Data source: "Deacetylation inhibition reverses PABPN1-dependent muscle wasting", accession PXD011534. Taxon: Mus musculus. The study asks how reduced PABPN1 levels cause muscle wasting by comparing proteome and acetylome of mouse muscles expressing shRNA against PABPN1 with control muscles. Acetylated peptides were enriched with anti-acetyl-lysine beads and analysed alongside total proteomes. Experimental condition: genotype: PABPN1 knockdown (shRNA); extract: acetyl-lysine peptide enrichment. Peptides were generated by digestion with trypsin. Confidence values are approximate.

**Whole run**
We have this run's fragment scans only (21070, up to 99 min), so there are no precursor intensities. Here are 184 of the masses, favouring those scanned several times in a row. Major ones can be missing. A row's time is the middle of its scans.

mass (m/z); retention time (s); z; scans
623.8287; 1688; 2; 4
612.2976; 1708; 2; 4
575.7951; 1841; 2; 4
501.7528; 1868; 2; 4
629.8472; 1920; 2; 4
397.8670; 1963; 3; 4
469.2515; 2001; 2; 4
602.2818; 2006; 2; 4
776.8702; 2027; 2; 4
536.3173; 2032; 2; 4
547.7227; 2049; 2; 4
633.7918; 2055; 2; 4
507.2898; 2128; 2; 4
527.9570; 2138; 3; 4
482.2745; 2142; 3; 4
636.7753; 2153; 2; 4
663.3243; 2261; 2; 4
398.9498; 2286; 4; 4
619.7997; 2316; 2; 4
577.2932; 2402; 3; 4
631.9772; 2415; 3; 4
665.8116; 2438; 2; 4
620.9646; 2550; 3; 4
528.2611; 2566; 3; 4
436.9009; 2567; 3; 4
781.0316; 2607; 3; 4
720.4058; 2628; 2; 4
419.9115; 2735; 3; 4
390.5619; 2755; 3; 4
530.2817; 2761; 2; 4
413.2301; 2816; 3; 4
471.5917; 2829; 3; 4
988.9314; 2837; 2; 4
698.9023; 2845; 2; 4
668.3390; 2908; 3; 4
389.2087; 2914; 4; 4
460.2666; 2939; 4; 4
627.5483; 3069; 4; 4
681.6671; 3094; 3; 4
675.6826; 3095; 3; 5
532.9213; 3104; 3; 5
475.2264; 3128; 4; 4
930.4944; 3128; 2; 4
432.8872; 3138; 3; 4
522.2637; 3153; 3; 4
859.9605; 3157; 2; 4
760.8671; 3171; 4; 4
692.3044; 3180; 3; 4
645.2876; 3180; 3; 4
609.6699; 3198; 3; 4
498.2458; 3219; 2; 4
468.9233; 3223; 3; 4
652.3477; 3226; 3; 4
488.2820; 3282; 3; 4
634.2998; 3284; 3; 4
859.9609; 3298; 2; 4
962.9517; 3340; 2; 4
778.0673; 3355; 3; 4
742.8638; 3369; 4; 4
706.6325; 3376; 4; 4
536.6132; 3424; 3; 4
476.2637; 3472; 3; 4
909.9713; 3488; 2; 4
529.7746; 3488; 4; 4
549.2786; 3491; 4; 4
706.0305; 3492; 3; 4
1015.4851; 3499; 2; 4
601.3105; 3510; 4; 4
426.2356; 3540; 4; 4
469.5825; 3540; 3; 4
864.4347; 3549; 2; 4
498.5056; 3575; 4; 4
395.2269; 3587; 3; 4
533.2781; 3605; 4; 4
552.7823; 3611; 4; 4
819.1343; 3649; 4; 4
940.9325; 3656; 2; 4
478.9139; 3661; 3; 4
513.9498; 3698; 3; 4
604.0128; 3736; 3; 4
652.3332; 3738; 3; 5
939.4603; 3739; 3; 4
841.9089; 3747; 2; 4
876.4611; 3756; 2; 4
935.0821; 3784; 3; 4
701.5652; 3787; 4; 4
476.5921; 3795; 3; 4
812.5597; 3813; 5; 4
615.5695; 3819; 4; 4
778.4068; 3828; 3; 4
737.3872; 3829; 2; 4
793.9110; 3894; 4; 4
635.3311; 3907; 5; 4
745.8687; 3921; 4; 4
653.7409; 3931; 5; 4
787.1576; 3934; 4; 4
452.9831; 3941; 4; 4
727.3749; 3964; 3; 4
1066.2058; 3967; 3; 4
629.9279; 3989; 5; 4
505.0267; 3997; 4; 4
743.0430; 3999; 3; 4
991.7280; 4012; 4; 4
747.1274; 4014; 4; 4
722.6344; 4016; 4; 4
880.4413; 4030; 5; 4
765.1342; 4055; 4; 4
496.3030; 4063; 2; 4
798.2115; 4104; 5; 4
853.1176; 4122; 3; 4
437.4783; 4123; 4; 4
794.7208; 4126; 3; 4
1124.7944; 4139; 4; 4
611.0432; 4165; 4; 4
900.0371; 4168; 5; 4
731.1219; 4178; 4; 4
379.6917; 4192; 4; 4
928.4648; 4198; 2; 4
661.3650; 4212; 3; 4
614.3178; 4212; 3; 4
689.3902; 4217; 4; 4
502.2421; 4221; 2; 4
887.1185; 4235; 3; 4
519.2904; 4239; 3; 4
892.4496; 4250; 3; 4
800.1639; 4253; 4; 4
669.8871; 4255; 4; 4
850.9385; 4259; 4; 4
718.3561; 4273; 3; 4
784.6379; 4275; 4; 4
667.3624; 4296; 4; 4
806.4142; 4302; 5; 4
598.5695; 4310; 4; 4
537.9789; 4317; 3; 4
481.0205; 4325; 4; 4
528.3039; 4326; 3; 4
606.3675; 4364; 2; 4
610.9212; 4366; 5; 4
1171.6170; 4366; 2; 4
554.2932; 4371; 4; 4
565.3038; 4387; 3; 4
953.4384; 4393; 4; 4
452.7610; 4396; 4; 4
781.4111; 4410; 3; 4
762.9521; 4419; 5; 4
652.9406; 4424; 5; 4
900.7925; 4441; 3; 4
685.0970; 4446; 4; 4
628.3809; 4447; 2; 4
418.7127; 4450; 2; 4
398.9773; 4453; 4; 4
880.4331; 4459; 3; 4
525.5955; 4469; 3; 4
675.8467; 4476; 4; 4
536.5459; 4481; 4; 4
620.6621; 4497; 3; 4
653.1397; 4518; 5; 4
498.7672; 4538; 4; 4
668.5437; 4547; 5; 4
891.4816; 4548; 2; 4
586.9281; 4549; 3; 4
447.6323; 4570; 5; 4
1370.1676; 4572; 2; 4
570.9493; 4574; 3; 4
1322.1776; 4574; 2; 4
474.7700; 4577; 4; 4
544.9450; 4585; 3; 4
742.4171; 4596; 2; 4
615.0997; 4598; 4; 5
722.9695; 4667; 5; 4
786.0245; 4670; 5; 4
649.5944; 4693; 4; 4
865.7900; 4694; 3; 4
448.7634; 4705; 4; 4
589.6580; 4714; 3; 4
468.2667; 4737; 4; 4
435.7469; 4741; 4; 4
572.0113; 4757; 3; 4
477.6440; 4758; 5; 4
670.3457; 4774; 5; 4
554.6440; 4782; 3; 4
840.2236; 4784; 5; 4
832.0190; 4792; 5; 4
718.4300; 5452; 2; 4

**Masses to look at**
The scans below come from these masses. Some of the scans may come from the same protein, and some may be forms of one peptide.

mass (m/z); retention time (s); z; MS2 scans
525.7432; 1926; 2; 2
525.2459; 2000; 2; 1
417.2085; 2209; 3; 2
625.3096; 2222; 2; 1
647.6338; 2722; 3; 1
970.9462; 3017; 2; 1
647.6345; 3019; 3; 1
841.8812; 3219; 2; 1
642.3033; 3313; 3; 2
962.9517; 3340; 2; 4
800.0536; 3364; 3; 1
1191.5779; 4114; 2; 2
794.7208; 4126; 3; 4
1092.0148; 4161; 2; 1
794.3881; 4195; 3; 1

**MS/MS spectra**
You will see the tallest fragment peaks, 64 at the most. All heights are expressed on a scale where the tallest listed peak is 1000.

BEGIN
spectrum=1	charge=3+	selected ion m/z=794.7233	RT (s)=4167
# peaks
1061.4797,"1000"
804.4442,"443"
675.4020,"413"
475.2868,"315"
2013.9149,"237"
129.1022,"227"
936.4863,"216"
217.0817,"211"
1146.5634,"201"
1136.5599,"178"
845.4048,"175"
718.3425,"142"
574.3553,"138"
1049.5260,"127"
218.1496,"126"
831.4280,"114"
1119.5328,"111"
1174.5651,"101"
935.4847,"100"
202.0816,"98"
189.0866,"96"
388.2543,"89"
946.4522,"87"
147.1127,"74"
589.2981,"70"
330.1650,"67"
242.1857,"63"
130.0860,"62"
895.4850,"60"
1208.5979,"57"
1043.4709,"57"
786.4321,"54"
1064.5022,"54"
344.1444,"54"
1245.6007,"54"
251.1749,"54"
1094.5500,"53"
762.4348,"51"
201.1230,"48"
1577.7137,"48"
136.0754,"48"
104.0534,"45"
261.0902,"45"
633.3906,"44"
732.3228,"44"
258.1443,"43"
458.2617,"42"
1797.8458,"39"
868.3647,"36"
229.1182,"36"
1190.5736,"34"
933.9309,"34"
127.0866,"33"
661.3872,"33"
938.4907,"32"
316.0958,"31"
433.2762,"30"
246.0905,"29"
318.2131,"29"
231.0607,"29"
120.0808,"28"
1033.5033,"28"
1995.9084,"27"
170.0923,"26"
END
Fragment matches: 147.1127 (y1 +K); 218.1496 (y2 +A); 388.2543 (y3 +K(ac)); 475.2868 (y4 +S); 574.3553 (y5 +V); 675.4020 (y6 +T); 804.4442 (y7 +E); 935.4847 (y8 +M); 1049.5260 (y9 +N); 1136.5599 (y10 +S); 217.0817 (b2 +SE); 330.1650 (b3 +L); 458.2617 (b4 +K); 589.2981 (b5 +M); 718.3425 (b6 +E); 831.4280 (b7 +I); 946.4522 (b8 +D); 1061.4797 (b9 +D); 1174.5651 (b10 +L); 1245.6007 (b11 +A); 1577.7137 (b14 +SNM); 129.1022 (y1-H2O); 130.0860 (y1-NH3); 201.1230 (y2-NH3); 786.4321 (y7-H2O); 1119.5328 (y10-NH3); 1190.5736 (y11-NH3); 1043.4709 (b9-H2O); 189.0866 (a2); 1146.5634 (a10); 202.0816 (int(SN)); 229.1182 (int(ID)); 231.0607 (int(DD)); 242.1857 (int(LK)); 246.0905 (int(NM)); 258.1443 (int(SK(ac))); 261.0902 (int(ME)); 344.1444 (int(IDD)); 104.0534 (Imm-M); 936.4863 (y8 isotope)
Sequence: SELKMEIDDLASNMETVSK(ac)AK via the M+1 peak
ID confidence: near certain
Source protein: Myosin-4 (Myh4, Q5SX39)

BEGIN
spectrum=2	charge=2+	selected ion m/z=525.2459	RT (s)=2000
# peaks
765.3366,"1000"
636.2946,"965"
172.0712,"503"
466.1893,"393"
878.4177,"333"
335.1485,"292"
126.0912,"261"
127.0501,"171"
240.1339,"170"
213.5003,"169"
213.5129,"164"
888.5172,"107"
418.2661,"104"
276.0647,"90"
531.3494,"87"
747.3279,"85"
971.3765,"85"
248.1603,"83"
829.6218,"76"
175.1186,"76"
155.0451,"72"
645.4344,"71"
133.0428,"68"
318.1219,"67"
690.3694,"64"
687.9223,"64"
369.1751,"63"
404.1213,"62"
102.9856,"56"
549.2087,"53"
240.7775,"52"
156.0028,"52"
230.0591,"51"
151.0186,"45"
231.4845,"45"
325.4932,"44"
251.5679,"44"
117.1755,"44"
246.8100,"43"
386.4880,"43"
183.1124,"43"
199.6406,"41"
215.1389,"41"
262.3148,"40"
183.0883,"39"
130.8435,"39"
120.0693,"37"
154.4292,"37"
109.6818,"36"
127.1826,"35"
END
Fragment matches: 175.1186 (y1 +R); 335.1485 (y2 +C(cam)); 466.1893 (y3 +M); 636.2946 (y4 +K(ac)); 765.3366 (y5 +E); 878.4177 (y6 +L); 172.0712 (b2 +GN); 318.1219 (y2-NH3); 747.3279 (y5-H2O); 155.0451 (b2-NH3); 126.0912 (Imm-K(ac)-NH3); 133.0428 (Imm-C(cam))
Sequence: GNLEK(ac)MC(cam)R
ID confidence: near certain
Source protein: Myosin-4 (Myh4, Q5SX39) (or a close relative)

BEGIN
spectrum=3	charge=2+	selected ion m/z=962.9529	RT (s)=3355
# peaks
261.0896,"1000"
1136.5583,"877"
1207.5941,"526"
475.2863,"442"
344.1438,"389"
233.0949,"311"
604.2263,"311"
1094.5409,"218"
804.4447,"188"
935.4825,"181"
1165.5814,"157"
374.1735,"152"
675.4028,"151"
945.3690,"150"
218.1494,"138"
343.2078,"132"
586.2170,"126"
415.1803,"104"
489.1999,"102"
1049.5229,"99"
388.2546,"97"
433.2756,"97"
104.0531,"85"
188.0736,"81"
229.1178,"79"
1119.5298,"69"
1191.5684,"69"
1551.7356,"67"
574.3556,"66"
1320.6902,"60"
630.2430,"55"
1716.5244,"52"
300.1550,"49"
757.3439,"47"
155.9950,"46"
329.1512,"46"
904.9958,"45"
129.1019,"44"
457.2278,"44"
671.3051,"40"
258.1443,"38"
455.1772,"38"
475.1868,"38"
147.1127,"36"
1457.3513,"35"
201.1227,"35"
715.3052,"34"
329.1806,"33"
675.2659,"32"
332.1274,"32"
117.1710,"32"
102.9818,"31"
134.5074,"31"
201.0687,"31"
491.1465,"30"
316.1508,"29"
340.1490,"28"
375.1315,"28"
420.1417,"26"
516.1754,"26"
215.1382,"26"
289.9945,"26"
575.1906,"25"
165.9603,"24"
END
Fragment matches: 147.1127 (y1 +K); 218.1494 (y2 +A); 388.2546 (y3 +K(ac)); 475.2863 (y4 +S); 574.3556 (y5 +V); 675.4028 (y6 +T); 804.4447 (y7 +E); 935.4825 (y8 +M); 1049.5229 (y9 +N); 1136.5583 (y10 +S); 1207.5941 (y11 +A); 1320.6902 (y12 +L); 261.0896 (b2 +ME); 374.1735 (b3 +I); 489.1999 (b4 +D); 604.2263 (b5 +D); 129.1019 (y1-H2O); 201.1227 (y2-NH3); 1119.5298 (y10-NH3); 586.2170 (b5-H2O); 233.0949 (a2); 229.1178 (int(ID)); 258.1443 (int(SK(ac))); 300.1550 (int(DLA)); 329.1806 (int(SK(ac)A)); 344.1438 (int(IDD)); 375.1315 (int(NME)); 415.1803 (int(DDLA)); 457.2278 (int(IDDL)); 104.0531 (Imm-M)
Sequence: MEIDDLASNMETVSK(ac)AK via the M+1 peak
ID confidence: near certain
Source protein: Myosin-4 (Myh4, Q5SX39)

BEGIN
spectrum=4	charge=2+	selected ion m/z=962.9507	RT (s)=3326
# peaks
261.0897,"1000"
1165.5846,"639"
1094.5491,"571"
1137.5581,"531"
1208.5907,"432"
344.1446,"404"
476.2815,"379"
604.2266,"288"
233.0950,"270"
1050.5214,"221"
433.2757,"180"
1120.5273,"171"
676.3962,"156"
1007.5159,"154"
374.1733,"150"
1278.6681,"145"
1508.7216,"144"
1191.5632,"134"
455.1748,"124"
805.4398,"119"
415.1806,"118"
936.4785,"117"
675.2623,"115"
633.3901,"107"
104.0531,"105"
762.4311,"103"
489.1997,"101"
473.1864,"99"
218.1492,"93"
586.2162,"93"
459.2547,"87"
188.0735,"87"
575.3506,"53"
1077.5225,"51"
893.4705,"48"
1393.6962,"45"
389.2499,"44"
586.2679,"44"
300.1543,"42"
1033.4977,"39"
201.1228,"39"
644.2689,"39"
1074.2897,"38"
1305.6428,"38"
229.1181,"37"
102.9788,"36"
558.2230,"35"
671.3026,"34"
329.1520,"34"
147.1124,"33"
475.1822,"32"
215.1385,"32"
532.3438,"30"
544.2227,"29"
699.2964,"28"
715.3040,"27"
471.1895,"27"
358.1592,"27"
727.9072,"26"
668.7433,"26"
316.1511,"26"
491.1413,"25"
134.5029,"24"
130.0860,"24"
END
Fragment matches: 147.1124 (y1 +K); 218.1492 (y2 +A); 389.2499 (y3 +K(carb)); 476.2815 (y4 +S); 575.3506 (y5 +V); 676.3962 (y6 +T); 805.4398 (y7 +E); 936.4785 (y8 +M); 1050.5214 (y9 +N); 1137.5581 (y10 +S); 1208.5907 (y11 +A); 261.0897 (b2 +ME); 374.1733 (b3 +I); 489.1997 (b4 +D); 604.2266 (b5 +D); 130.0860 (y1-NH3); 201.1228 (y2-NH3); 459.2547 (y4-NH3); 1033.4977 (y9-NH3); 1120.5273 (y10-NH3); 1191.5632 (y11-NH3); 471.1895 (b4-H2O); 586.2162 (b5-H2O); 699.2964 (b6-H2O); 233.0950 (a2); 229.1181 (int(ID)); 300.1543 (int(DLA)); 344.1446 (int(IDD)); 358.1592 (int(EID)); 415.1806 (int(DDLA)); 473.1864 (int(EIDD)); 104.0531 (Imm-M)
Sequence: MEIDDLASNMETVSK(carb)AK
ID confidence: very likely
Source protein: Myosin-4 (Myh4, Q5SX39)

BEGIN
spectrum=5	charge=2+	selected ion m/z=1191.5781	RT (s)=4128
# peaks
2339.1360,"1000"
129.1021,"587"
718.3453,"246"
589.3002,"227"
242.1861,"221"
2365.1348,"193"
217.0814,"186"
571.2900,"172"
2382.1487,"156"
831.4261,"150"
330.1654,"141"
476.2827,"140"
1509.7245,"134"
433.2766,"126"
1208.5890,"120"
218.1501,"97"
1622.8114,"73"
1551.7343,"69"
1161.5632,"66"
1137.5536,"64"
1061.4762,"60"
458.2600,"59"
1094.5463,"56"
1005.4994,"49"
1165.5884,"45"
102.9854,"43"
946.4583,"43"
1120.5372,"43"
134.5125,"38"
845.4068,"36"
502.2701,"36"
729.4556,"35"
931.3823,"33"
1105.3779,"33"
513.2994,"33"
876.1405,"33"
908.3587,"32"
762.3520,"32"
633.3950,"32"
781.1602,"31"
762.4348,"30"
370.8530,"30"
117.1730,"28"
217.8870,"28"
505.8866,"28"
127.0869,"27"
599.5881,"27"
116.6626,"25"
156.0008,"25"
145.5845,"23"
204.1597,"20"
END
Fragment matches: no assignments
Sequence: no reliable match

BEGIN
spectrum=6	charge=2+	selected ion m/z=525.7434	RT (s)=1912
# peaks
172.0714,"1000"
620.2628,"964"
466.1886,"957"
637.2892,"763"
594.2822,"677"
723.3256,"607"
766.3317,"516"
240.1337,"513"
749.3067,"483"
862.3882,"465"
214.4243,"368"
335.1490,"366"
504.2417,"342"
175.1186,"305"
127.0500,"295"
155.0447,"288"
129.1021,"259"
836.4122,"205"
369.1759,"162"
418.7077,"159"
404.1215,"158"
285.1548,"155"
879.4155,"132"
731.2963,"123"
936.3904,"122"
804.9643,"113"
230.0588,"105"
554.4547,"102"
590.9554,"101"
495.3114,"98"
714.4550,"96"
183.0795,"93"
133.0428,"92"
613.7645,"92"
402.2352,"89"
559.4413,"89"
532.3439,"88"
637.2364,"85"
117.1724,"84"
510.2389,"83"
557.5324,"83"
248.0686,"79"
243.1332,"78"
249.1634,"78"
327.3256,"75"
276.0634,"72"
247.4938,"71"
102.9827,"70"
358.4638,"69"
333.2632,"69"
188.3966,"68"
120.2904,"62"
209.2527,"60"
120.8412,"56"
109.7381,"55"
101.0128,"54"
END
Compared with scan 2, this peptide measures about 0.99 Da heavier. Recurring here: that scan's b2, y1, y2 and y3. Moved by the same mass: that scan's y4 to 637.2892, y5 to 766.3317, y6 to 879.4155.
Fragment matches: 175.1186 (y1 +R); 335.1490 (y2 +C(cam)); 466.1886 (y3 +M); 637.2892 (y4 +K(carb)); 766.3317 (y5 +E); 879.4155 (y6 +L); 172.0714 (b2 +GN); 285.1548 (b3 +L); 620.2628 (y4-NH3); 749.3067 (y5-NH3); 862.3882 (y6-NH3); 155.0447 (b2-NH3); 243.1332 (int(LE)); 133.0428 (Imm-C(cam))
Sequence: GNLEK(carb)MC(cam)R
ID confidence: very likely
Source protein: Myosin-4 (Myh4, Q5SX39) (or a close relative)

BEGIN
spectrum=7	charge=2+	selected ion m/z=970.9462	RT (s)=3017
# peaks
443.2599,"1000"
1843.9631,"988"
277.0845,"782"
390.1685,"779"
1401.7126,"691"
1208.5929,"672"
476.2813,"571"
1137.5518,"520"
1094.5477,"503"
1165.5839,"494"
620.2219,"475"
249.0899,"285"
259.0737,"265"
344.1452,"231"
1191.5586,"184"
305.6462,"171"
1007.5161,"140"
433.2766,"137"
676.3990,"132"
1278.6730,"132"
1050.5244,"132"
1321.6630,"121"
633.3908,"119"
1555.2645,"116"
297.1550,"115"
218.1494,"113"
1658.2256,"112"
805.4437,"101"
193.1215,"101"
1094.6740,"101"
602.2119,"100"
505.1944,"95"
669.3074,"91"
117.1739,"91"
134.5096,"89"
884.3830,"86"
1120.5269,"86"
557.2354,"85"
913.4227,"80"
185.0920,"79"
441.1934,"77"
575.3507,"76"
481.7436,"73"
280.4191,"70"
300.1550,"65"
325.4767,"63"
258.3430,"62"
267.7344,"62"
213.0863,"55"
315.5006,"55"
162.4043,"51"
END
Compared with scan 4, the neutral mass is about 15.99 Da heavier. Shared peaks include that scan's y2, y4, y5, y6, y7, y9, y10 and y11. Shifted by that mass: that scan's b2 to 277.0845, b3 to 390.1685, b4 to 505.1944, b5 to 620.2219.
Fragment matches: 218.1494 (y2 +AK); 476.2813 (y4 +SK(carb)); 575.3507 (y5 +V); 676.3990 (y6 +T); 805.4437 (y7 +E); 1050.5244 (y9 +NM); 1137.5518 (y10 +S); 1208.5929 (y11 +A); 277.0845 (b2 +M(ox)E); 390.1685 (b3 +I); 505.1944 (b4 +D); 620.2219 (b5 +D); 1120.5269 (y10-NH3); 1191.5586 (y11-NH3); 213.0863 (b2-CH4SO); 259.0737 (b2-H2O); 602.2119 (b5-H2O); 669.3074 (b6-CH4SO); 249.0899 (a2); 300.1550 (int(DLA)); 344.1452 (int(IDD))
Sequence: M(ox)EIDDLASNMETVSK(carb)AK
ID confidence: very likely
Source protein: Myosin-4 (Myh4, Q5SX39)

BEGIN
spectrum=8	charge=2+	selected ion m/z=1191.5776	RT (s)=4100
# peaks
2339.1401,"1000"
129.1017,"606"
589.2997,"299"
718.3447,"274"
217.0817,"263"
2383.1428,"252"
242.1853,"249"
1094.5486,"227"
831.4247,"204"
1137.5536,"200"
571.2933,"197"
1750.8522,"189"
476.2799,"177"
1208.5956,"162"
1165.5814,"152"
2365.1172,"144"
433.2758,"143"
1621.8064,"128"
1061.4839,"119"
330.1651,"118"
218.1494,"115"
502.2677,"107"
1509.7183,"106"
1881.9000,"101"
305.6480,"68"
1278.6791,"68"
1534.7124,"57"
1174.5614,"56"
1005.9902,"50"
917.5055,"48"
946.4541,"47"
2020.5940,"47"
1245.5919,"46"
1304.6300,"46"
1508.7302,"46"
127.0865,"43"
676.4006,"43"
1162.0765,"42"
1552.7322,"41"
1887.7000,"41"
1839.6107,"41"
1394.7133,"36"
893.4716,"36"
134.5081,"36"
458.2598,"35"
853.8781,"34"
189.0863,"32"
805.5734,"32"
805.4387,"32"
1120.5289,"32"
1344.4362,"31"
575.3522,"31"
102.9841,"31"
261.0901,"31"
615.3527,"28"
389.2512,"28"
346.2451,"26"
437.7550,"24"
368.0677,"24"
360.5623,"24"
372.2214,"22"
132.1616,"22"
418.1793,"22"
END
Relative to scan 4, this peptide measures about 457.25 Da heavier. The peaks in common include that scan's y2, y3, y4, y5, y6, y7, y10 and y11. Moved by the same mass: that scan's b2 to 718.3447 (b6 here), b3 to 831.4247 (b7 here), b4 to 946.4541 (b8 here), b5 to 1061.4839 (b9 here).
Fragment matches: 218.1494 (y2 +AK); 389.2512 (y3 +K(carb)); 476.2799 (y4 +S); 575.3522 (y5 +V); 676.4006 (y6 +T); 805.4387 (y7 +E); 1137.5536 (y10 +SNM); 1208.5956 (y11 +A); 217.0817 (b2 +SE); 330.1651 (b3 +L); 458.2598 (b4 +K); 589.2997 (b5 +M); 718.3447 (b6 +E); 831.4247 (b7 +I); 946.4541 (b8 +D); 1061.4839 (b9 +D); 1174.5614 (b10 +L); 1245.5919 (b11 +A); 853.8781 (b15++); 129.1017 (y1-H2O); 372.2214 (y3-NH3); 1120.5289 (y10-NH3); 1534.7124 (y14-NH3); 571.2933 (b5-H2O); 189.0863 (a2); 502.2677 (int(ELKM))
Sequence: SELKMEIDDLASNMETVSK(carb)AK
ID confidence: very likely
Source protein: Myosin-4 (Myh4, Q5SX39)

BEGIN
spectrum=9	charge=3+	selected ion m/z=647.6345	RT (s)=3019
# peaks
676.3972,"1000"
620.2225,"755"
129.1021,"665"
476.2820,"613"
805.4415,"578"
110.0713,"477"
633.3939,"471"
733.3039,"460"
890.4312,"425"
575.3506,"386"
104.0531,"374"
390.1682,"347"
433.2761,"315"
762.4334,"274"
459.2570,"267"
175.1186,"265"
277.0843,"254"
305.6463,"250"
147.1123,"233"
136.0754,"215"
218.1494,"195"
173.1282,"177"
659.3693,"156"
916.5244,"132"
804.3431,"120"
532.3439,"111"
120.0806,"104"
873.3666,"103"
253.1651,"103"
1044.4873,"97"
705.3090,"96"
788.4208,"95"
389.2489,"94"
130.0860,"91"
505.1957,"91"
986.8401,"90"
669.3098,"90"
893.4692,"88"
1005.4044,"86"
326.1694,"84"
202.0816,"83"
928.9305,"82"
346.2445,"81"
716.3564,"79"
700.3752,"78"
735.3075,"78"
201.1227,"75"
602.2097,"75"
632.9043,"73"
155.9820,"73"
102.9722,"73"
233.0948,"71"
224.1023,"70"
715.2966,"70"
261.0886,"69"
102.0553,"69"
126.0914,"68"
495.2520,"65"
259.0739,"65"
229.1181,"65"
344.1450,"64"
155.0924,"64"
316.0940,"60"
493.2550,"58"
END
Same neutral mass as scan 7, in a different charge state and at about the same time. Recurring here: scan 7's b3, b4, b5, y2, y4, y5, y6 and y7.
Fragment matches: 147.1123 (y1 +K); 218.1494 (y2 +A); 389.2489 (y3 +K(carb)); 476.2820 (y4 +S); 575.3506 (y5 +V); 676.3972 (y6 +T); 805.4415 (y7 +E); 277.0843 (b2 +M(ox)E); 390.1682 (b3 +I); 505.1957 (b4 +D); 620.2225 (b5 +D); 733.3039 (b6 +L); 804.3431 (b7 +A); 129.1021 (y1-H2O); 130.0860 (y1-NH3); 201.1227 (y2-NH3); 459.2570 (y4-NH3); 659.3693 (y6-NH3); 259.0739 (b2-H2O); 326.1694 (b3-CH4SO); 602.2097 (b5-H2O); 669.3098 (b6-CH4SO); 715.2966 (b6-H2O); 873.3666 (b8-H2O); 705.3090 (a6); 202.0816 (int(SN)); 229.1181 (int(ID)); 233.0948 (int(ME-CO)); 261.0886 (int(ME)); 344.1450 (int(IDD)); 102.0553 (Imm-E); 104.0531 (Imm-M)
Sequence: M(ox)EIDDLASNMETVSK(carb)AK
ID confidence: very likely
Source protein: Myosin-4 (Myh4, Q5SX39)

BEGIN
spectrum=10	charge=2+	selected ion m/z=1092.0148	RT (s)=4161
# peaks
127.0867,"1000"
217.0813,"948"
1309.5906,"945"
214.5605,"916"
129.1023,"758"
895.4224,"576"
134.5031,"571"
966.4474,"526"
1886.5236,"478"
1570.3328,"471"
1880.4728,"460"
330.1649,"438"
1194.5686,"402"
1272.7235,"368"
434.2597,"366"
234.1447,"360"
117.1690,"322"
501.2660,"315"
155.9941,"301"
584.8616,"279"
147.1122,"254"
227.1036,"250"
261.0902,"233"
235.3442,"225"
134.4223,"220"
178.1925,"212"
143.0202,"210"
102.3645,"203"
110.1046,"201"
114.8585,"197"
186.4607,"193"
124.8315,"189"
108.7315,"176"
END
Fragment matches: 147.1122 (y1 +K); 234.1447 (y2 +S); 434.2597 (y4 +TV); 895.4224 (y8); 966.4474 (y9 +A); 1194.5686 (y11 +DL); 1309.5906 (y12 +D); 217.0813 (b2 +SE); 330.1649 (b3 +L); 129.1023 (y1-H2O)
Sequence: SELK(ac)MEIDDLASNMETVSK via the M+1 peak
ID confidence: near certain
Source protein: Myosin-4 (Myh4, Q5SX39)

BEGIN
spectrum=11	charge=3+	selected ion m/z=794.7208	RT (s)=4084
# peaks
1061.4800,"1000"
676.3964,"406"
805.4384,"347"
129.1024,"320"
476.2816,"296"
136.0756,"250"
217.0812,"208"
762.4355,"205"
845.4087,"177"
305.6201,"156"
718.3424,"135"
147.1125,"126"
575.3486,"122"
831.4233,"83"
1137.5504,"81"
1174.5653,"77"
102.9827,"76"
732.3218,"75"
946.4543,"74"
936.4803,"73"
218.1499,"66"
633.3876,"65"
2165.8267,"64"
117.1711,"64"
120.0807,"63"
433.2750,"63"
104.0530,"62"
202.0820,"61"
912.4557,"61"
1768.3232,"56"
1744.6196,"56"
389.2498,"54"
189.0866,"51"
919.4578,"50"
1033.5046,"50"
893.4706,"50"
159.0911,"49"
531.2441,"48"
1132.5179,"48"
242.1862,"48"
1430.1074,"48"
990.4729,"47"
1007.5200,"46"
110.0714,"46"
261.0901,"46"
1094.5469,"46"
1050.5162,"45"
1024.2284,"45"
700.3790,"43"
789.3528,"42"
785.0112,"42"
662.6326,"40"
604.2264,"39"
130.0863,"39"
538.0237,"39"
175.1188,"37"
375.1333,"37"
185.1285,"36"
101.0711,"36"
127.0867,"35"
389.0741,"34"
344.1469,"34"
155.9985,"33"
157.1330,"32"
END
Same neutral mass as scan 8, in a different charge state and at about the same time. Recurring here: that scan's b10, y2, y3, y4, y5, y6, y7 and y10.
Fragment matches: 147.1125 (y1 +K); 218.1499 (y2 +A); 389.2498 (y3 +K(carb)); 476.2816 (y4 +S); 575.3486 (y5 +V); 676.3964 (y6 +T); 805.4384 (y7 +E); 936.4803 (y8 +M); 1050.5162 (y9 +N); 1137.5504 (y10 +S); 217.0812 (b2 +SE); 718.3424 (b6); 831.4233 (b7 +I); 946.4543 (b8 +D); 1061.4800 (b9 +D); 531.2441 (b9++); 1174.5653 (b10 +L); 129.1024 (y1-H2O); 130.0863 (y1-NH3); 919.4578 (y8-NH3); 1033.5046 (y9-NH3); 189.0866 (a2); 157.1330 (int(LA-CO)); 185.1285 (int(LA)); 202.0820 (int(SN)); 242.1862 (int(LK)); 261.0901 (int(ME)); 344.1469 (int(IDD)); 375.1333 (int(NME)); 104.0530 (Imm-M)
Sequence: SELKMEIDDLASNMETVSK(carb)AK
ID confidence: very likely
Source protein: Myosin-4 (Myh4, Q5SX39)

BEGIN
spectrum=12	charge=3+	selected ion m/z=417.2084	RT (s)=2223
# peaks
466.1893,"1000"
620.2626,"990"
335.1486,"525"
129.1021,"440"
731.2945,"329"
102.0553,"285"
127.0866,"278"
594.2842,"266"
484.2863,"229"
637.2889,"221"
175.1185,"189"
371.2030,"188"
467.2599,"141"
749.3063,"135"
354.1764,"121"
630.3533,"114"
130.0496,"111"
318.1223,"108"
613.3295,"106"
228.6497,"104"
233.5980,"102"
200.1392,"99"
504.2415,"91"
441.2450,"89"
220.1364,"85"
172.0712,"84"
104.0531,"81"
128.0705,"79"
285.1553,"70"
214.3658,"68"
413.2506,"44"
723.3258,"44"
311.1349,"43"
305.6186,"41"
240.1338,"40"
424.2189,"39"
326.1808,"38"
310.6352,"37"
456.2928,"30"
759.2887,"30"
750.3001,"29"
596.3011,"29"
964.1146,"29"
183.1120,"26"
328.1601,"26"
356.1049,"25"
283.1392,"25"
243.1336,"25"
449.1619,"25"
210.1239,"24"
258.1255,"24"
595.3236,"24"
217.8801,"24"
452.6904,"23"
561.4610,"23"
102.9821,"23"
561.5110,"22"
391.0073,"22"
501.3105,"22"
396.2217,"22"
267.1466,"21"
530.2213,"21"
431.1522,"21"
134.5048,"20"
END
Fragment matches: 175.1185 (y1 +R); 335.1486 (y2 +C(cam)); 466.1893 (y3 +M); 233.5980 (y3++); 200.1392 (b2 +AK); 371.2030 (b4 +GN); 484.2863 (b5 +L); 613.3295 (b6 +E); 318.1223 (y2-NH3); 449.1619 (y3-NH3); 183.1120 (b2-NH3); 240.1338 (b3-NH3); 354.1764 (b4-NH3); 467.2599 (b5-NH3); 595.3236 (b6-H2O); 596.3011 (b6-NH3); 456.2928 (a5); 285.1553 (int(GNL)); 413.2506 (int(KGNL)); 102.0553 (Imm-E); 104.0531 (Imm-M)
Sequence: AKGNLEK(ac)MC(cam)R via the M+1 peak
ID confidence: very likely
Runners-up: KAGNLEK(ac)MC(cam)R via the M+1 peak - long shot
Source protein: Myosin-4 (Myh4, Q5SX39) (or a close relative)

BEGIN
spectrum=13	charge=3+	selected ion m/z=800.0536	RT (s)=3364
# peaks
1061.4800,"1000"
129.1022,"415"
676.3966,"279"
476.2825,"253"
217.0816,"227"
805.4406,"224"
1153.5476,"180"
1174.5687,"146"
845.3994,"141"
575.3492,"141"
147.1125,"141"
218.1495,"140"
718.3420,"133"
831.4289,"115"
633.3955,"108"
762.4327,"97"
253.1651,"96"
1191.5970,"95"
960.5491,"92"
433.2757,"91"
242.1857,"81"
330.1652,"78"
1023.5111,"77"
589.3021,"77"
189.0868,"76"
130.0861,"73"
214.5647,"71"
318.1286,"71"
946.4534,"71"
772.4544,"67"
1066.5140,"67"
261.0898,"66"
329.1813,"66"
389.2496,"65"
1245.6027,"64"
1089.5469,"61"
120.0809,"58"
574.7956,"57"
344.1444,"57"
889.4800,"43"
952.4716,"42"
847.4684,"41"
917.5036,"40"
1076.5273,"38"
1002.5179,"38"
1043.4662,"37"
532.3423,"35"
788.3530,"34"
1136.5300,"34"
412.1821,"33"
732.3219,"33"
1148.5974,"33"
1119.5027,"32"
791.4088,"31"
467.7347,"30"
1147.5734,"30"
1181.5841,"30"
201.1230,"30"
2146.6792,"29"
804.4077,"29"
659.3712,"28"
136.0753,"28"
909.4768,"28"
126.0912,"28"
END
Relative to scan 8, the neutral mass is about 16.00 Da heavier. The peaks in common include scan 8's b10, b11, y2, y3, y4, y5, y6 and y7. Moved by the same mass: scan 8's y10 to 1153.5476.
Fragment matches: 147.1125 (y1 +K); 218.1495 (y2 +A); 389.2496 (y3 +K(carb)); 476.2825 (y4 +S); 575.3492 (y5 +V); 676.3966 (y6 +T); 805.4406 (y7 +E); 952.4716 (y8 +M(ox)); 1066.5140 (y9 +N); 1153.5476 (y10 +S); 217.0816 (b2 +SE); 330.1652 (b3 +L); 589.3021 (b5 +KM); 718.3420 (b6 +E); 831.4289 (b7 +I); 946.4534 (b8 +D); 1061.4800 (b9 +D); 1174.5687 (b10 +L); 1245.6027 (b11 +A); 129.1022 (y1-H2O); 130.0861 (y1-NH3); 201.1230 (y2-NH3); 659.3712 (y6-NH3); 467.7347 (y8-H2O++); 1002.5179 (y9-CH4SO); 1089.5469 (y10-CH4SO); 1136.5300 (y10-NH3); 1043.4662 (b9-H2O); 788.3530 (b14-H2O++); 189.0868 (a2); 242.1857 (int(LK)); 261.0898 (int(ME)); 344.1444 (int(IDD))
Sequence: SELKMEIDDLASNM(ox)ETVSK(carb)AK
ID confidence: very likely
Source protein: Myosin-4 (Myh4, Q5SX39)

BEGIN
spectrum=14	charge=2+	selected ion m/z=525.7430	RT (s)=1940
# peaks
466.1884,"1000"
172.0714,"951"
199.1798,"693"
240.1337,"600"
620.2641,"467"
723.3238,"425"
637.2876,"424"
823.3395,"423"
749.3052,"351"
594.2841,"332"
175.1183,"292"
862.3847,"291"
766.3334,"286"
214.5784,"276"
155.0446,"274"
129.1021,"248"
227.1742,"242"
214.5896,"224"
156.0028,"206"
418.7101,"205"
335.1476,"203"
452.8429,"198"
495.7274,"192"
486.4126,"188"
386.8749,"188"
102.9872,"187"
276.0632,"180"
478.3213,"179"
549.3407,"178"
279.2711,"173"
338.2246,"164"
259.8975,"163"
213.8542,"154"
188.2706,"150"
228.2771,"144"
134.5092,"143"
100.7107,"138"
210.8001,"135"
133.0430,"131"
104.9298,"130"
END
Fragment matches: 175.1183 (y1 +R); 335.1476 (y2 +C(cam)); 466.1884 (y3 +M); 172.0714 (b2 +GN); 155.0446 (b2-NH3); 133.0430 (Imm-C(cam))
Sequence: GNLEK(ac)MC(cam)R via the M+1 peak
ID confidence: likely
Runners-up: (ac)-GNLEKMC(cam)R via the M+1 peak - long shot
Source protein: Myosin-4 (Myh4, Q5SX39) (or a close relative)

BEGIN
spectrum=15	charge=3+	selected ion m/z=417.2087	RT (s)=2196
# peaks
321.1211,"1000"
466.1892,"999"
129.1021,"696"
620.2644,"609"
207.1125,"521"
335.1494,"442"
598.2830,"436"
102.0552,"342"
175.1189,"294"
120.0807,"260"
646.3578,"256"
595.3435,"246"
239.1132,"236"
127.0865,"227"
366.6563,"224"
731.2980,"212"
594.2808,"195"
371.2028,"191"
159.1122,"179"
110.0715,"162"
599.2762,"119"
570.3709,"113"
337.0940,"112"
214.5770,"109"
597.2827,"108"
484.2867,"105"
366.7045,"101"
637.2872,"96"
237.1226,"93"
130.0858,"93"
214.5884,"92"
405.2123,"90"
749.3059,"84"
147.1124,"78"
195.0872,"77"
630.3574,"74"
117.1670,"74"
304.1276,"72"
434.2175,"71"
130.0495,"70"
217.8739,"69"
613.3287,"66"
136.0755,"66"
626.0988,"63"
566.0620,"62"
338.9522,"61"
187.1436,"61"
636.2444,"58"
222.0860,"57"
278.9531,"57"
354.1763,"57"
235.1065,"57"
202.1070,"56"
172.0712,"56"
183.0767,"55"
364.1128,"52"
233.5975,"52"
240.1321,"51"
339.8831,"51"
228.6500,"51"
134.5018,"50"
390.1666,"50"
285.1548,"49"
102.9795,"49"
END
Fragment matches: 175.1189 (y1 +R); 335.1494 (y2 +C(cam)); 466.1892 (y3 +M); 233.5975 (y3++); 371.2028 (b4); 484.2867 (b5 +L); 613.3287 (b6 +E); 240.1321 (b3-NH3); 120.0807 (b3-H2O++); 354.1763 (b4-NH3); 285.1548 (int(GNL)); 102.0552 (Imm-E)
Sequence: AKGNLEK(ac)MC(cam)R via the M+1 peak
ID confidence: likely
Source protein: Myosin-4 (Myh4, Q5SX39) (or a close relative), if the peptide is right

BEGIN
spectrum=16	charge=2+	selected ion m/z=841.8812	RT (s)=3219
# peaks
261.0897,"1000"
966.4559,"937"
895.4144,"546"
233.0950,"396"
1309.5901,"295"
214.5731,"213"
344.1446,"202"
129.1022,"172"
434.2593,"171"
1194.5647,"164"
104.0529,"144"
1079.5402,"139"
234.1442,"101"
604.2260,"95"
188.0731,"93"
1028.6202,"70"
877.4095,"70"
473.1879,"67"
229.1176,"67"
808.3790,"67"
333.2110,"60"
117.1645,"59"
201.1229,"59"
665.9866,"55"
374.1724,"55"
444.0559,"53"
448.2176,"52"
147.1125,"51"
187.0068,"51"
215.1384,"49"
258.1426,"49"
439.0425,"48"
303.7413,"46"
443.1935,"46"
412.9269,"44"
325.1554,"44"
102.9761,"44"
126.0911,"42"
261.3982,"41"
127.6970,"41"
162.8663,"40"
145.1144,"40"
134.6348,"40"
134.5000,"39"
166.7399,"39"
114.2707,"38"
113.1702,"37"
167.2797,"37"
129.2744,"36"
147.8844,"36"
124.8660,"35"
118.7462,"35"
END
Against scan 4, the neutral mass is about 242.14 Da lighter. The peaks in common include scan 4's b2, b3, b5 and y1. Shifted by that mass: that scan's y4 to 234.1442 (y2 here), y5 to 333.2110 (y3 here), y6 to 434.2593 (y4 here), y9 to 808.3790 (y7 here), y10 to 895.4144 (y8 here).
Fragment matches: 147.1125 (y1 +K); 234.1442 (y2 +S); 333.2110 (y3 +V); 434.2593 (y4 +T); 808.3790 (y7 +NME); 895.4144 (y8 +S); 448.2176 (y8++); 966.4559 (y9 +A); 1079.5402 (y10 +L); 1194.5647 (y11 +D); 1309.5901 (y12 +D); 261.0897 (b2 +ME); 374.1724 (b3 +I); 604.2260 (b5 +DD); 129.1022 (y1-H2O); 877.4095 (y8-H2O); 233.0950 (a2); 201.1229 (int(TV)); 229.1176 (int(ID)); 344.1446 (int(IDD)); 473.1879 (int(EIDD)); 104.0529 (Imm-M)
Sequence: MEIDDLASNMETVSK
ID confidence: near certain
Source protein: Myosin-4 (Myh4, Q5SX39)

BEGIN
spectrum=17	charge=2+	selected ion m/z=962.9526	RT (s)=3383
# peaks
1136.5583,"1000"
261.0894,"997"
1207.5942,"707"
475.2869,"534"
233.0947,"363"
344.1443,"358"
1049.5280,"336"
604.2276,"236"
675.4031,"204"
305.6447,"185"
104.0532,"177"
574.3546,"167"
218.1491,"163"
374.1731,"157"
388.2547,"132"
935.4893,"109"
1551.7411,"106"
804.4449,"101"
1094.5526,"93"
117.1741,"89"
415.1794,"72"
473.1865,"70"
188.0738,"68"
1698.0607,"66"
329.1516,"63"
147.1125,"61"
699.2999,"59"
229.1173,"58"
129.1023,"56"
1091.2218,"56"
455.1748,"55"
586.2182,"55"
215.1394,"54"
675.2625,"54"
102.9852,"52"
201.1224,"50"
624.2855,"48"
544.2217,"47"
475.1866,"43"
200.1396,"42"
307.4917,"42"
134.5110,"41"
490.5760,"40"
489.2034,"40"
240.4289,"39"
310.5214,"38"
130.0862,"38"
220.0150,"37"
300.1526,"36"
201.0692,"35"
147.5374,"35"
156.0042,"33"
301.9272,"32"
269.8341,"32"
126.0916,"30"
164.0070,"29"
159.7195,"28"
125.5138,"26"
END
Fragment matches: 147.1125 (y1 +K); 218.1491 (y2 +A); 388.2547 (y3 +K(ac)); 475.2869 (y4 +S); 574.3546 (y5 +V); 675.4031 (y6 +T); 804.4449 (y7 +E); 935.4893 (y8 +M); 1049.5280 (y9 +N); 1136.5583 (y10 +S); 1207.5942 (y11 +A); 261.0894 (b2 +ME); 374.1731 (b3 +I); 489.2034 (b4 +D); 604.2276 (b5 +D); 129.1023 (y1-H2O); 130.0862 (y1-NH3); 200.1396 (y2-H2O); 201.1224 (y2-NH3); 586.2182 (b5-H2O); 699.2999 (b6-H2O); 233.0947 (a2); 229.1173 (int(ID)); 300.1526 (int(DLA)); 344.1443 (int(IDD)); 415.1794 (int(DDLA)); 473.1865 (int(EIDD)); 104.0532 (Imm-M); 126.0916 (Imm-K(ac)-NH3)
Sequence: MEIDDLASNMETVSK(ac)AK via the M+1 peak
ID confidence: near certain
Source protein: Myosin-4 (Myh4, Q5SX39)

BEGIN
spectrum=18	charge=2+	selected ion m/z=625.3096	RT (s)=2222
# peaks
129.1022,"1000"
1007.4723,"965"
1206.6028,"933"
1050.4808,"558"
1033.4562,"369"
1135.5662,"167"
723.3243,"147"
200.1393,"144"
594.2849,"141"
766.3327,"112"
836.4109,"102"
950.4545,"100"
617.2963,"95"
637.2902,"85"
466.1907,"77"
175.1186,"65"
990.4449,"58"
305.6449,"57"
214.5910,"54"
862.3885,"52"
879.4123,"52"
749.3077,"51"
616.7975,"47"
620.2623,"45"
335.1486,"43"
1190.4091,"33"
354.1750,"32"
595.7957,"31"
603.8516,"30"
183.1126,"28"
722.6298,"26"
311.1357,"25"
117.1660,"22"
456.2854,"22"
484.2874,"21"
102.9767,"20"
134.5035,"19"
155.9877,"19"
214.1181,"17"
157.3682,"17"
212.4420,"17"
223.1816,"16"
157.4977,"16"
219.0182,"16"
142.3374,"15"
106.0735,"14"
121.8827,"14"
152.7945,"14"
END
Against scan 6, this peptide measures about 199.13 Da heavier. Recurring here: that scan's y1, y2, y3, y4, y5 and y6. Moved by the same mass: scan 6's b3 to 484.2874 (b5 here).
Fragment matches: 175.1186 (y1 +R); 335.1486 (y2 +C(cam)); 466.1907 (y3 +M); 637.2902 (y4 +K(carb)); 766.3327 (y5 +E); 879.4123 (y6 +L); 1050.4808 (y8 +GN); 200.1393 (b2 +AK); 484.2874 (b5 +GNL); 620.2623 (y4-NH3); 749.3077 (y5-NH3); 862.3885 (y6-NH3); 1033.4562 (y8-NH3); 183.1126 (b2-NH3); 354.1750 (b4-NH3); 616.7975 (precursor-NH3++)
Sequence: AKGNLEK(carb)MC(cam)R
ID confidence: very likely
Source protein: Myosin-4 (Myh4, Q5SX39) (or a close relative)

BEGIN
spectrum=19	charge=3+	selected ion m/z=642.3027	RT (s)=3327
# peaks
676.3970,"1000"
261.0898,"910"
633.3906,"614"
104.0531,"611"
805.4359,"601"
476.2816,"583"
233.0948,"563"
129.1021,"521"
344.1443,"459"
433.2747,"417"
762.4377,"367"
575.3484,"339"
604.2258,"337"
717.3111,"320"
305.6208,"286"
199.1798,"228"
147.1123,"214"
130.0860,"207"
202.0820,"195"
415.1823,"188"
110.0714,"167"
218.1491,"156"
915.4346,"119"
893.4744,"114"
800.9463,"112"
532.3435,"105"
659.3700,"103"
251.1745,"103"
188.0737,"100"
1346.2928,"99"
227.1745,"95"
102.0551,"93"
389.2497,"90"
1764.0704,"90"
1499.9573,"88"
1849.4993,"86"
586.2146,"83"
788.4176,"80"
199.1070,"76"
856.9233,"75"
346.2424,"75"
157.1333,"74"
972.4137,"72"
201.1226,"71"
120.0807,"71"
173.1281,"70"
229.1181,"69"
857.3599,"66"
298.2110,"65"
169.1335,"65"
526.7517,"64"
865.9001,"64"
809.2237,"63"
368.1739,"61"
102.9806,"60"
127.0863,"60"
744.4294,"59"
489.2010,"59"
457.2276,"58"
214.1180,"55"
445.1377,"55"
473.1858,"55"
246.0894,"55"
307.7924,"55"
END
Same neutral mass as scan 4, in a different charge state and at about the same time. Shared peaks include scan 4's b5, y1, y2, y3, y4, y5, y6 and y7.
Fragment matches: 147.1123 (y1 +K); 218.1491 (y2 +A); 389.2497 (y3 +K(carb)); 476.2816 (y4 +S); 575.3484 (y5 +V); 676.3970 (y6 +T); 805.4359 (y7 +E); 261.0898 (b2 +ME); 489.2010 (b4 +ID); 604.2258 (b5 +D); 717.3111 (b6 +L); 129.1021 (y1-H2O); 130.0860 (y1-NH3); 201.1226 (y2-NH3); 659.3700 (y6-NH3); 788.4176 (y7-NH3); 586.2146 (b5-H2O); 233.0948 (a2); 202.0820 (int(SN)); 229.1181 (int(ID)); 246.0894 (int(NM)); 344.1443 (int(IDD)); 415.1823 (int(DDLA)); 457.2276 (int(IDDL)); 473.1858 (int(EIDD)); 102.0551 (Imm-E); 104.0531 (Imm-M)
Sequence: MEIDDLASNMETVSK(carb)AK
ID confidence: very likely
Source protein: Myosin-4 (Myh4, Q5SX39)

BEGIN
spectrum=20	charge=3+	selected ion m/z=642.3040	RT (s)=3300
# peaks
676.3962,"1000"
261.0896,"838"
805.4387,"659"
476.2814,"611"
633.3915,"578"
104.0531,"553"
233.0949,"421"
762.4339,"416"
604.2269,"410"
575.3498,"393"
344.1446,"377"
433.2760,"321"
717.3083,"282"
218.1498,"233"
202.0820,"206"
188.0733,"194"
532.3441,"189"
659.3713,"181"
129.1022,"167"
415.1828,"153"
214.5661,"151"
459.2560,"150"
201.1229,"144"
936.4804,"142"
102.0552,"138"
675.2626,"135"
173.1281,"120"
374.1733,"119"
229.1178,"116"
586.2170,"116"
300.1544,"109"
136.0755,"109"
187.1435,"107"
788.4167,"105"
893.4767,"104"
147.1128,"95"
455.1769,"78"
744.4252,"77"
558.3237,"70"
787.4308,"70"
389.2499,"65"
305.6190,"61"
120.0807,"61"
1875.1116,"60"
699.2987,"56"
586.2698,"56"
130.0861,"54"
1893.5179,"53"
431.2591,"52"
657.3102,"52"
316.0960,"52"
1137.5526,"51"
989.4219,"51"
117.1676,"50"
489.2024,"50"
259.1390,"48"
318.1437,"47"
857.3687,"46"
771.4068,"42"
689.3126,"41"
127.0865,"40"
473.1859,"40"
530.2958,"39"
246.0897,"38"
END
Same neutral mass as scan 4, at another charge and at about the same time. Shared peaks include that scan's y2, y3, y4, y5, y6, y7, y8 and y10.
Fragment matches: 147.1128 (y1 +K); 218.1498 (y2 +A); 389.2499 (y3 +K(carb)); 476.2814 (y4 +S); 575.3498 (y5 +V); 676.3962 (y6 +T); 805.4387 (y7 +E); 936.4804 (y8 +M); 1137.5526 (y10 +SN); 261.0896 (b2 +ME); 374.1733 (b3 +I); 489.2024 (b4 +D); 604.2269 (b5 +D); 717.3083 (b6 +L); 989.4219 (b9 +ASN); 129.1022 (y1-H2O); 130.0861 (y1-NH3); 201.1229 (y2-NH3); 459.2560 (y4-NH3); 558.3237 (y5-NH3); 659.3713 (y6-NH3); 787.4308 (y7-H2O); 788.4167 (y7-NH3); 586.2170 (b5-H2O); 699.2987 (b6-H2O); 857.3687 (b8-H2O); 233.0949 (a2); 689.3126 (a6); 202.0820 (int(SN)); 229.1178 (int(ID)); 246.0897 (int(NM)); 259.1390 (int(SK(carb))); 300.1544 (int(DLA)); 344.1446 (int(IDD)); 415.1828 (int(DDLA)); 473.1859 (int(EIDD)); 102.0552 (Imm-E); 104.0531 (Imm-M)
Sequence: MEIDDLASNMETVSK(carb)AK
ID confidence: very likely
Source protein: Myosin-4 (Myh4, Q5SX39)

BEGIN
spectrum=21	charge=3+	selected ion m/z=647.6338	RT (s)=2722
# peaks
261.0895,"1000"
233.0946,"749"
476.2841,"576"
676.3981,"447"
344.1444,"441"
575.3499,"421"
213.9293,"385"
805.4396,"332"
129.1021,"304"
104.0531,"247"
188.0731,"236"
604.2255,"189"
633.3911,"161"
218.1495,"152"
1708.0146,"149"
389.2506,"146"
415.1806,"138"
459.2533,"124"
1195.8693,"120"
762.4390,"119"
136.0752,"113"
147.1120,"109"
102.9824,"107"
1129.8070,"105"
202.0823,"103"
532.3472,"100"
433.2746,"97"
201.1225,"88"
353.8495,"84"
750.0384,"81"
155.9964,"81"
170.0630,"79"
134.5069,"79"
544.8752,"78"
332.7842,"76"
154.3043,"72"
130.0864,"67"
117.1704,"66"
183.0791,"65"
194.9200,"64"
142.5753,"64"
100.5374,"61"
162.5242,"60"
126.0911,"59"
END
Same neutral mass as scan 7, in a different charge state, but 5 min earlier. A modification may sit on another residue here, which would move the fragments between the two sites. Recurring here: scan 7's y2, y4, y5, y6 and y7.
Fragment matches: 147.1120 (y1 +K); 218.1495 (y2 +A); 389.2506 (y3 +K(carb)); 476.2841 (y4 +S); 575.3499 (y5 +V); 676.3981 (y6 +T); 805.4396 (y7 +E); 261.0895 (b2 +ME); 604.2255 (b5 +IDD); 129.1021 (y1-H2O); 130.0864 (y1-NH3); 201.1225 (y2-NH3); 459.2533 (y4-NH3); 233.0946 (a2); 202.0823 (int(SN)); 344.1444 (int(IDD)); 415.1806 (int(DDLA)); 104.0531 (Imm-M)
Sequence: MEIDDLASNM(ox)ETVSK(carb)AK
ID confidence: very likely
Source protein: Myosin-4 (Myh4, Q5SX39)

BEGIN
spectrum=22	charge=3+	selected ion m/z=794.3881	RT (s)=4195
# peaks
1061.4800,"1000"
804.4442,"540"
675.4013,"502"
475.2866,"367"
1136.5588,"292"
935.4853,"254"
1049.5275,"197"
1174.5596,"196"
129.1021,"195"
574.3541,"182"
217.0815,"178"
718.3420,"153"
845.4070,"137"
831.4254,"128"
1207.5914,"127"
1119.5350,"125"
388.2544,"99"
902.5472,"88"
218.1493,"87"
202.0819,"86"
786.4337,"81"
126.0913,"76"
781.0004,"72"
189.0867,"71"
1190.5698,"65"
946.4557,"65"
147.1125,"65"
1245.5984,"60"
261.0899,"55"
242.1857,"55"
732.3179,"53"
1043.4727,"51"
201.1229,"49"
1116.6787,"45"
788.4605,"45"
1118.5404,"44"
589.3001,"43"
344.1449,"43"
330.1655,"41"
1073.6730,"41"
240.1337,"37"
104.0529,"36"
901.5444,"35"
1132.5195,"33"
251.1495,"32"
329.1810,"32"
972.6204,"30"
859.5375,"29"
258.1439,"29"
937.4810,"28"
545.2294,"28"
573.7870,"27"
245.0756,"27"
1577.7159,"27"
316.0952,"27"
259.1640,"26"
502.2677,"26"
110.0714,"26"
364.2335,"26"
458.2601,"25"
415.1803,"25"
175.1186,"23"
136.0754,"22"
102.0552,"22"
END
Compared with scan 11, this peptide measures about 1.00 Da lighter. The peaks in common include that scan's b2, b6, b7, b8, b9, b10, y1 and y2. Shifted by that mass: that scan's y3 to 388.2544, y4 to 475.2866, y5 to 574.3541, y6 to 675.4013, y7 to 804.4442.
Fragment matches: 147.1125 (y1 +K); 218.1493 (y2 +A); 388.2544 (y3 +K(ac)); 475.2866 (y4 +S); 574.3541 (y5 +V); 675.4013 (y6 +T); 804.4442 (y7 +E); 935.4853 (y8 +M); 1049.5275 (y9 +N); 1136.5588 (y10 +S); 1207.5914 (y11 +A); 217.0815 (b2 +SE); 330.1655 (b3 +L); 458.2601 (b4 +K); 589.3001 (b5 +M); 718.3420 (b6 +E); 831.4254 (b7 +I); 946.4557 (b8 +D); 1061.4800 (b9 +D); 1174.5596 (b10 +L); 1245.5984 (b11 +A); 1577.7159 (b14 +SNM); 129.1021 (y1-H2O); 201.1229 (y2-NH3); 786.4337 (y7-H2O); 1118.5404 (y10-H2O); 1119.5350 (y10-NH3); 1190.5698 (y11-NH3); 1043.4727 (b9-H2O); 189.0867 (a2); 202.0819 (int(SN)); 240.1337 (int(SK(ac)-H2O)); 242.1857 (int(LK)); 258.1439 (int(SK(ac))); 261.0899 (int(ME)); 329.1810 (int(SK(ac)A)); 344.1449 (int(IDD)); 415.1803 (int(DDLA)); 502.2677 (int(ELKM)); 102.0552 (Imm-E); 104.0529 (Imm-M); 126.0913 (Imm-K(ac)-NH3)
Sequence: SELKMEIDDLASNMETVSK(ac)AK
ID confidence: near certain
Source protein: Myosin-4 (Myh4, Q5SX39)

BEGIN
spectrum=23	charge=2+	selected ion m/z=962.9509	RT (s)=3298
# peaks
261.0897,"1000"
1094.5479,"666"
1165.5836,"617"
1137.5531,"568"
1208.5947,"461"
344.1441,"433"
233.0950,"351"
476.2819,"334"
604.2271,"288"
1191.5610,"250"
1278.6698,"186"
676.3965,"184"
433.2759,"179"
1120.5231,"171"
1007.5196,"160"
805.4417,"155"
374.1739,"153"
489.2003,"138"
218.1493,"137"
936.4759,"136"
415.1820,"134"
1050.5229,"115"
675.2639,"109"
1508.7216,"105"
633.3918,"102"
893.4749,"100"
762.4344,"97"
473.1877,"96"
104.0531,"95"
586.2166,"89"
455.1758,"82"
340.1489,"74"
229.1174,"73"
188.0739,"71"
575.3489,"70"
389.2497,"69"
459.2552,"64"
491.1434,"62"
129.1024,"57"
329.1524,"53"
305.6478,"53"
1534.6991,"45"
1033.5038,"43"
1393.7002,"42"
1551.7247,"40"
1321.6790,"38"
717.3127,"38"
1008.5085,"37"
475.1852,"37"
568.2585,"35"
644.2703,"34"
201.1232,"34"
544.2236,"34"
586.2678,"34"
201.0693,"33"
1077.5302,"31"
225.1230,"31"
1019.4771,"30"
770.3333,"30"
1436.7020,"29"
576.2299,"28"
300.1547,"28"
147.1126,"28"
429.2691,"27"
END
Same precursor as scan 4 and at about the same time. Recurring here: scan 4's y4, y5, y6, y7, y8, y9, y10 and y11.
Fragment matches: 147.1126 (y1 +K); 218.1493 (y2 +A); 389.2497 (y3 +K(carb)); 476.2819 (y4 +S); 575.3489 (y5 +V); 676.3965 (y6 +T); 805.4417 (y7 +E); 936.4759 (y8 +M); 1050.5229 (y9 +N); 1137.5531 (y10 +S); 1208.5947 (y11 +A); 1321.6790 (y12 +L); 1436.7020 (y13 +D); 1551.7247 (y14 +D); 261.0897 (b2 +ME); 374.1739 (b3 +I); 489.2003 (b4 +D); 604.2271 (b5 +D); 717.3127 (b6 +L); 129.1024 (y1-H2O); 201.1232 (y2-NH3); 459.2552 (y4-NH3); 1033.5038 (y9-NH3); 1120.5231 (y10-NH3); 1191.5610 (y11-NH3); 1534.6991 (y14-NH3); 586.2166 (b5-H2O); 770.3333 (b7-H2O); 233.0950 (a2); 576.2299 (a5); 229.1174 (int(ID)); 300.1547 (int(DLA)); 344.1441 (int(IDD)); 415.1820 (int(DDLA)); 473.1877 (int(EIDD)); 104.0531 (Imm-M)
Sequence: MEIDDLASNMETVSK(carb)AK
ID confidence: very likely
Source protein: Myosin-4 (Myh4, Q5SX39)

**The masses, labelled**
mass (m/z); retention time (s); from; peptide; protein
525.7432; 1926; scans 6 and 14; GNLEK(carb)MC(cam)R; Myh4 (or a close relative)
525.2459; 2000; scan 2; GNLEK(ac)MC(cam)R; Myh4 (or a close relative)
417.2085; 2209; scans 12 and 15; AKGNLEK(ac)MC(cam)R via the M+1 peak; Myh4 (or a close relative)
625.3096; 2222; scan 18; AKGNLEK(carb)MC(cam)R; Myh4 (or a close relative)
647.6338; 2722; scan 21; MEIDDLASNM(ox)ETVSK(carb)AK; Myh4
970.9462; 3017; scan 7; M(ox)EIDDLASNMETVSK(carb)AK; Myh4
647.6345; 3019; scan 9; M(ox)EIDDLASNMETVSK(carb)AK; Myh4
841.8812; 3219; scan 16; MEIDDLASNMETVSK; Myh4
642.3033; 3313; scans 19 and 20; MEIDDLASNMETVSK(carb)AK; Myh4
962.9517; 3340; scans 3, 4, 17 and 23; MEIDDLASNMETVSK(ac)AK via the M+1 peak; Myh4
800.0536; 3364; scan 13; SELKMEIDDLASNM(ox)ETVSK(carb)AK; Myh4
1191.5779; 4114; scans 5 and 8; SELKMEIDDLASNMETVSK(carb)AK; Myh4
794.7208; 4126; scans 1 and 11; SELKMEIDDLASNMETVSK(ac)AK via the M+1 peak; Myh4
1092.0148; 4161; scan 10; SELK(ac)MEIDDLASNMETVSK via the M+1 peak; Myh4
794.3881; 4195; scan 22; SELKMEIDDLASNMETVSK(ac)AK; Myh4

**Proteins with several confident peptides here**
- Scans 1, 2, 3, 4, 6, 7, 8, 9, 10, 11, 12, 13, 14, 16, 17, 18, 19, 20, 21, 22 and 23: 6 peptides of Myosin-4 (Myh4, Q5SX39). These scans cover residues 1226-1254 of its 1939 residues. 2 of the peptides could also come from a close relative. Scan 15 may belong here too.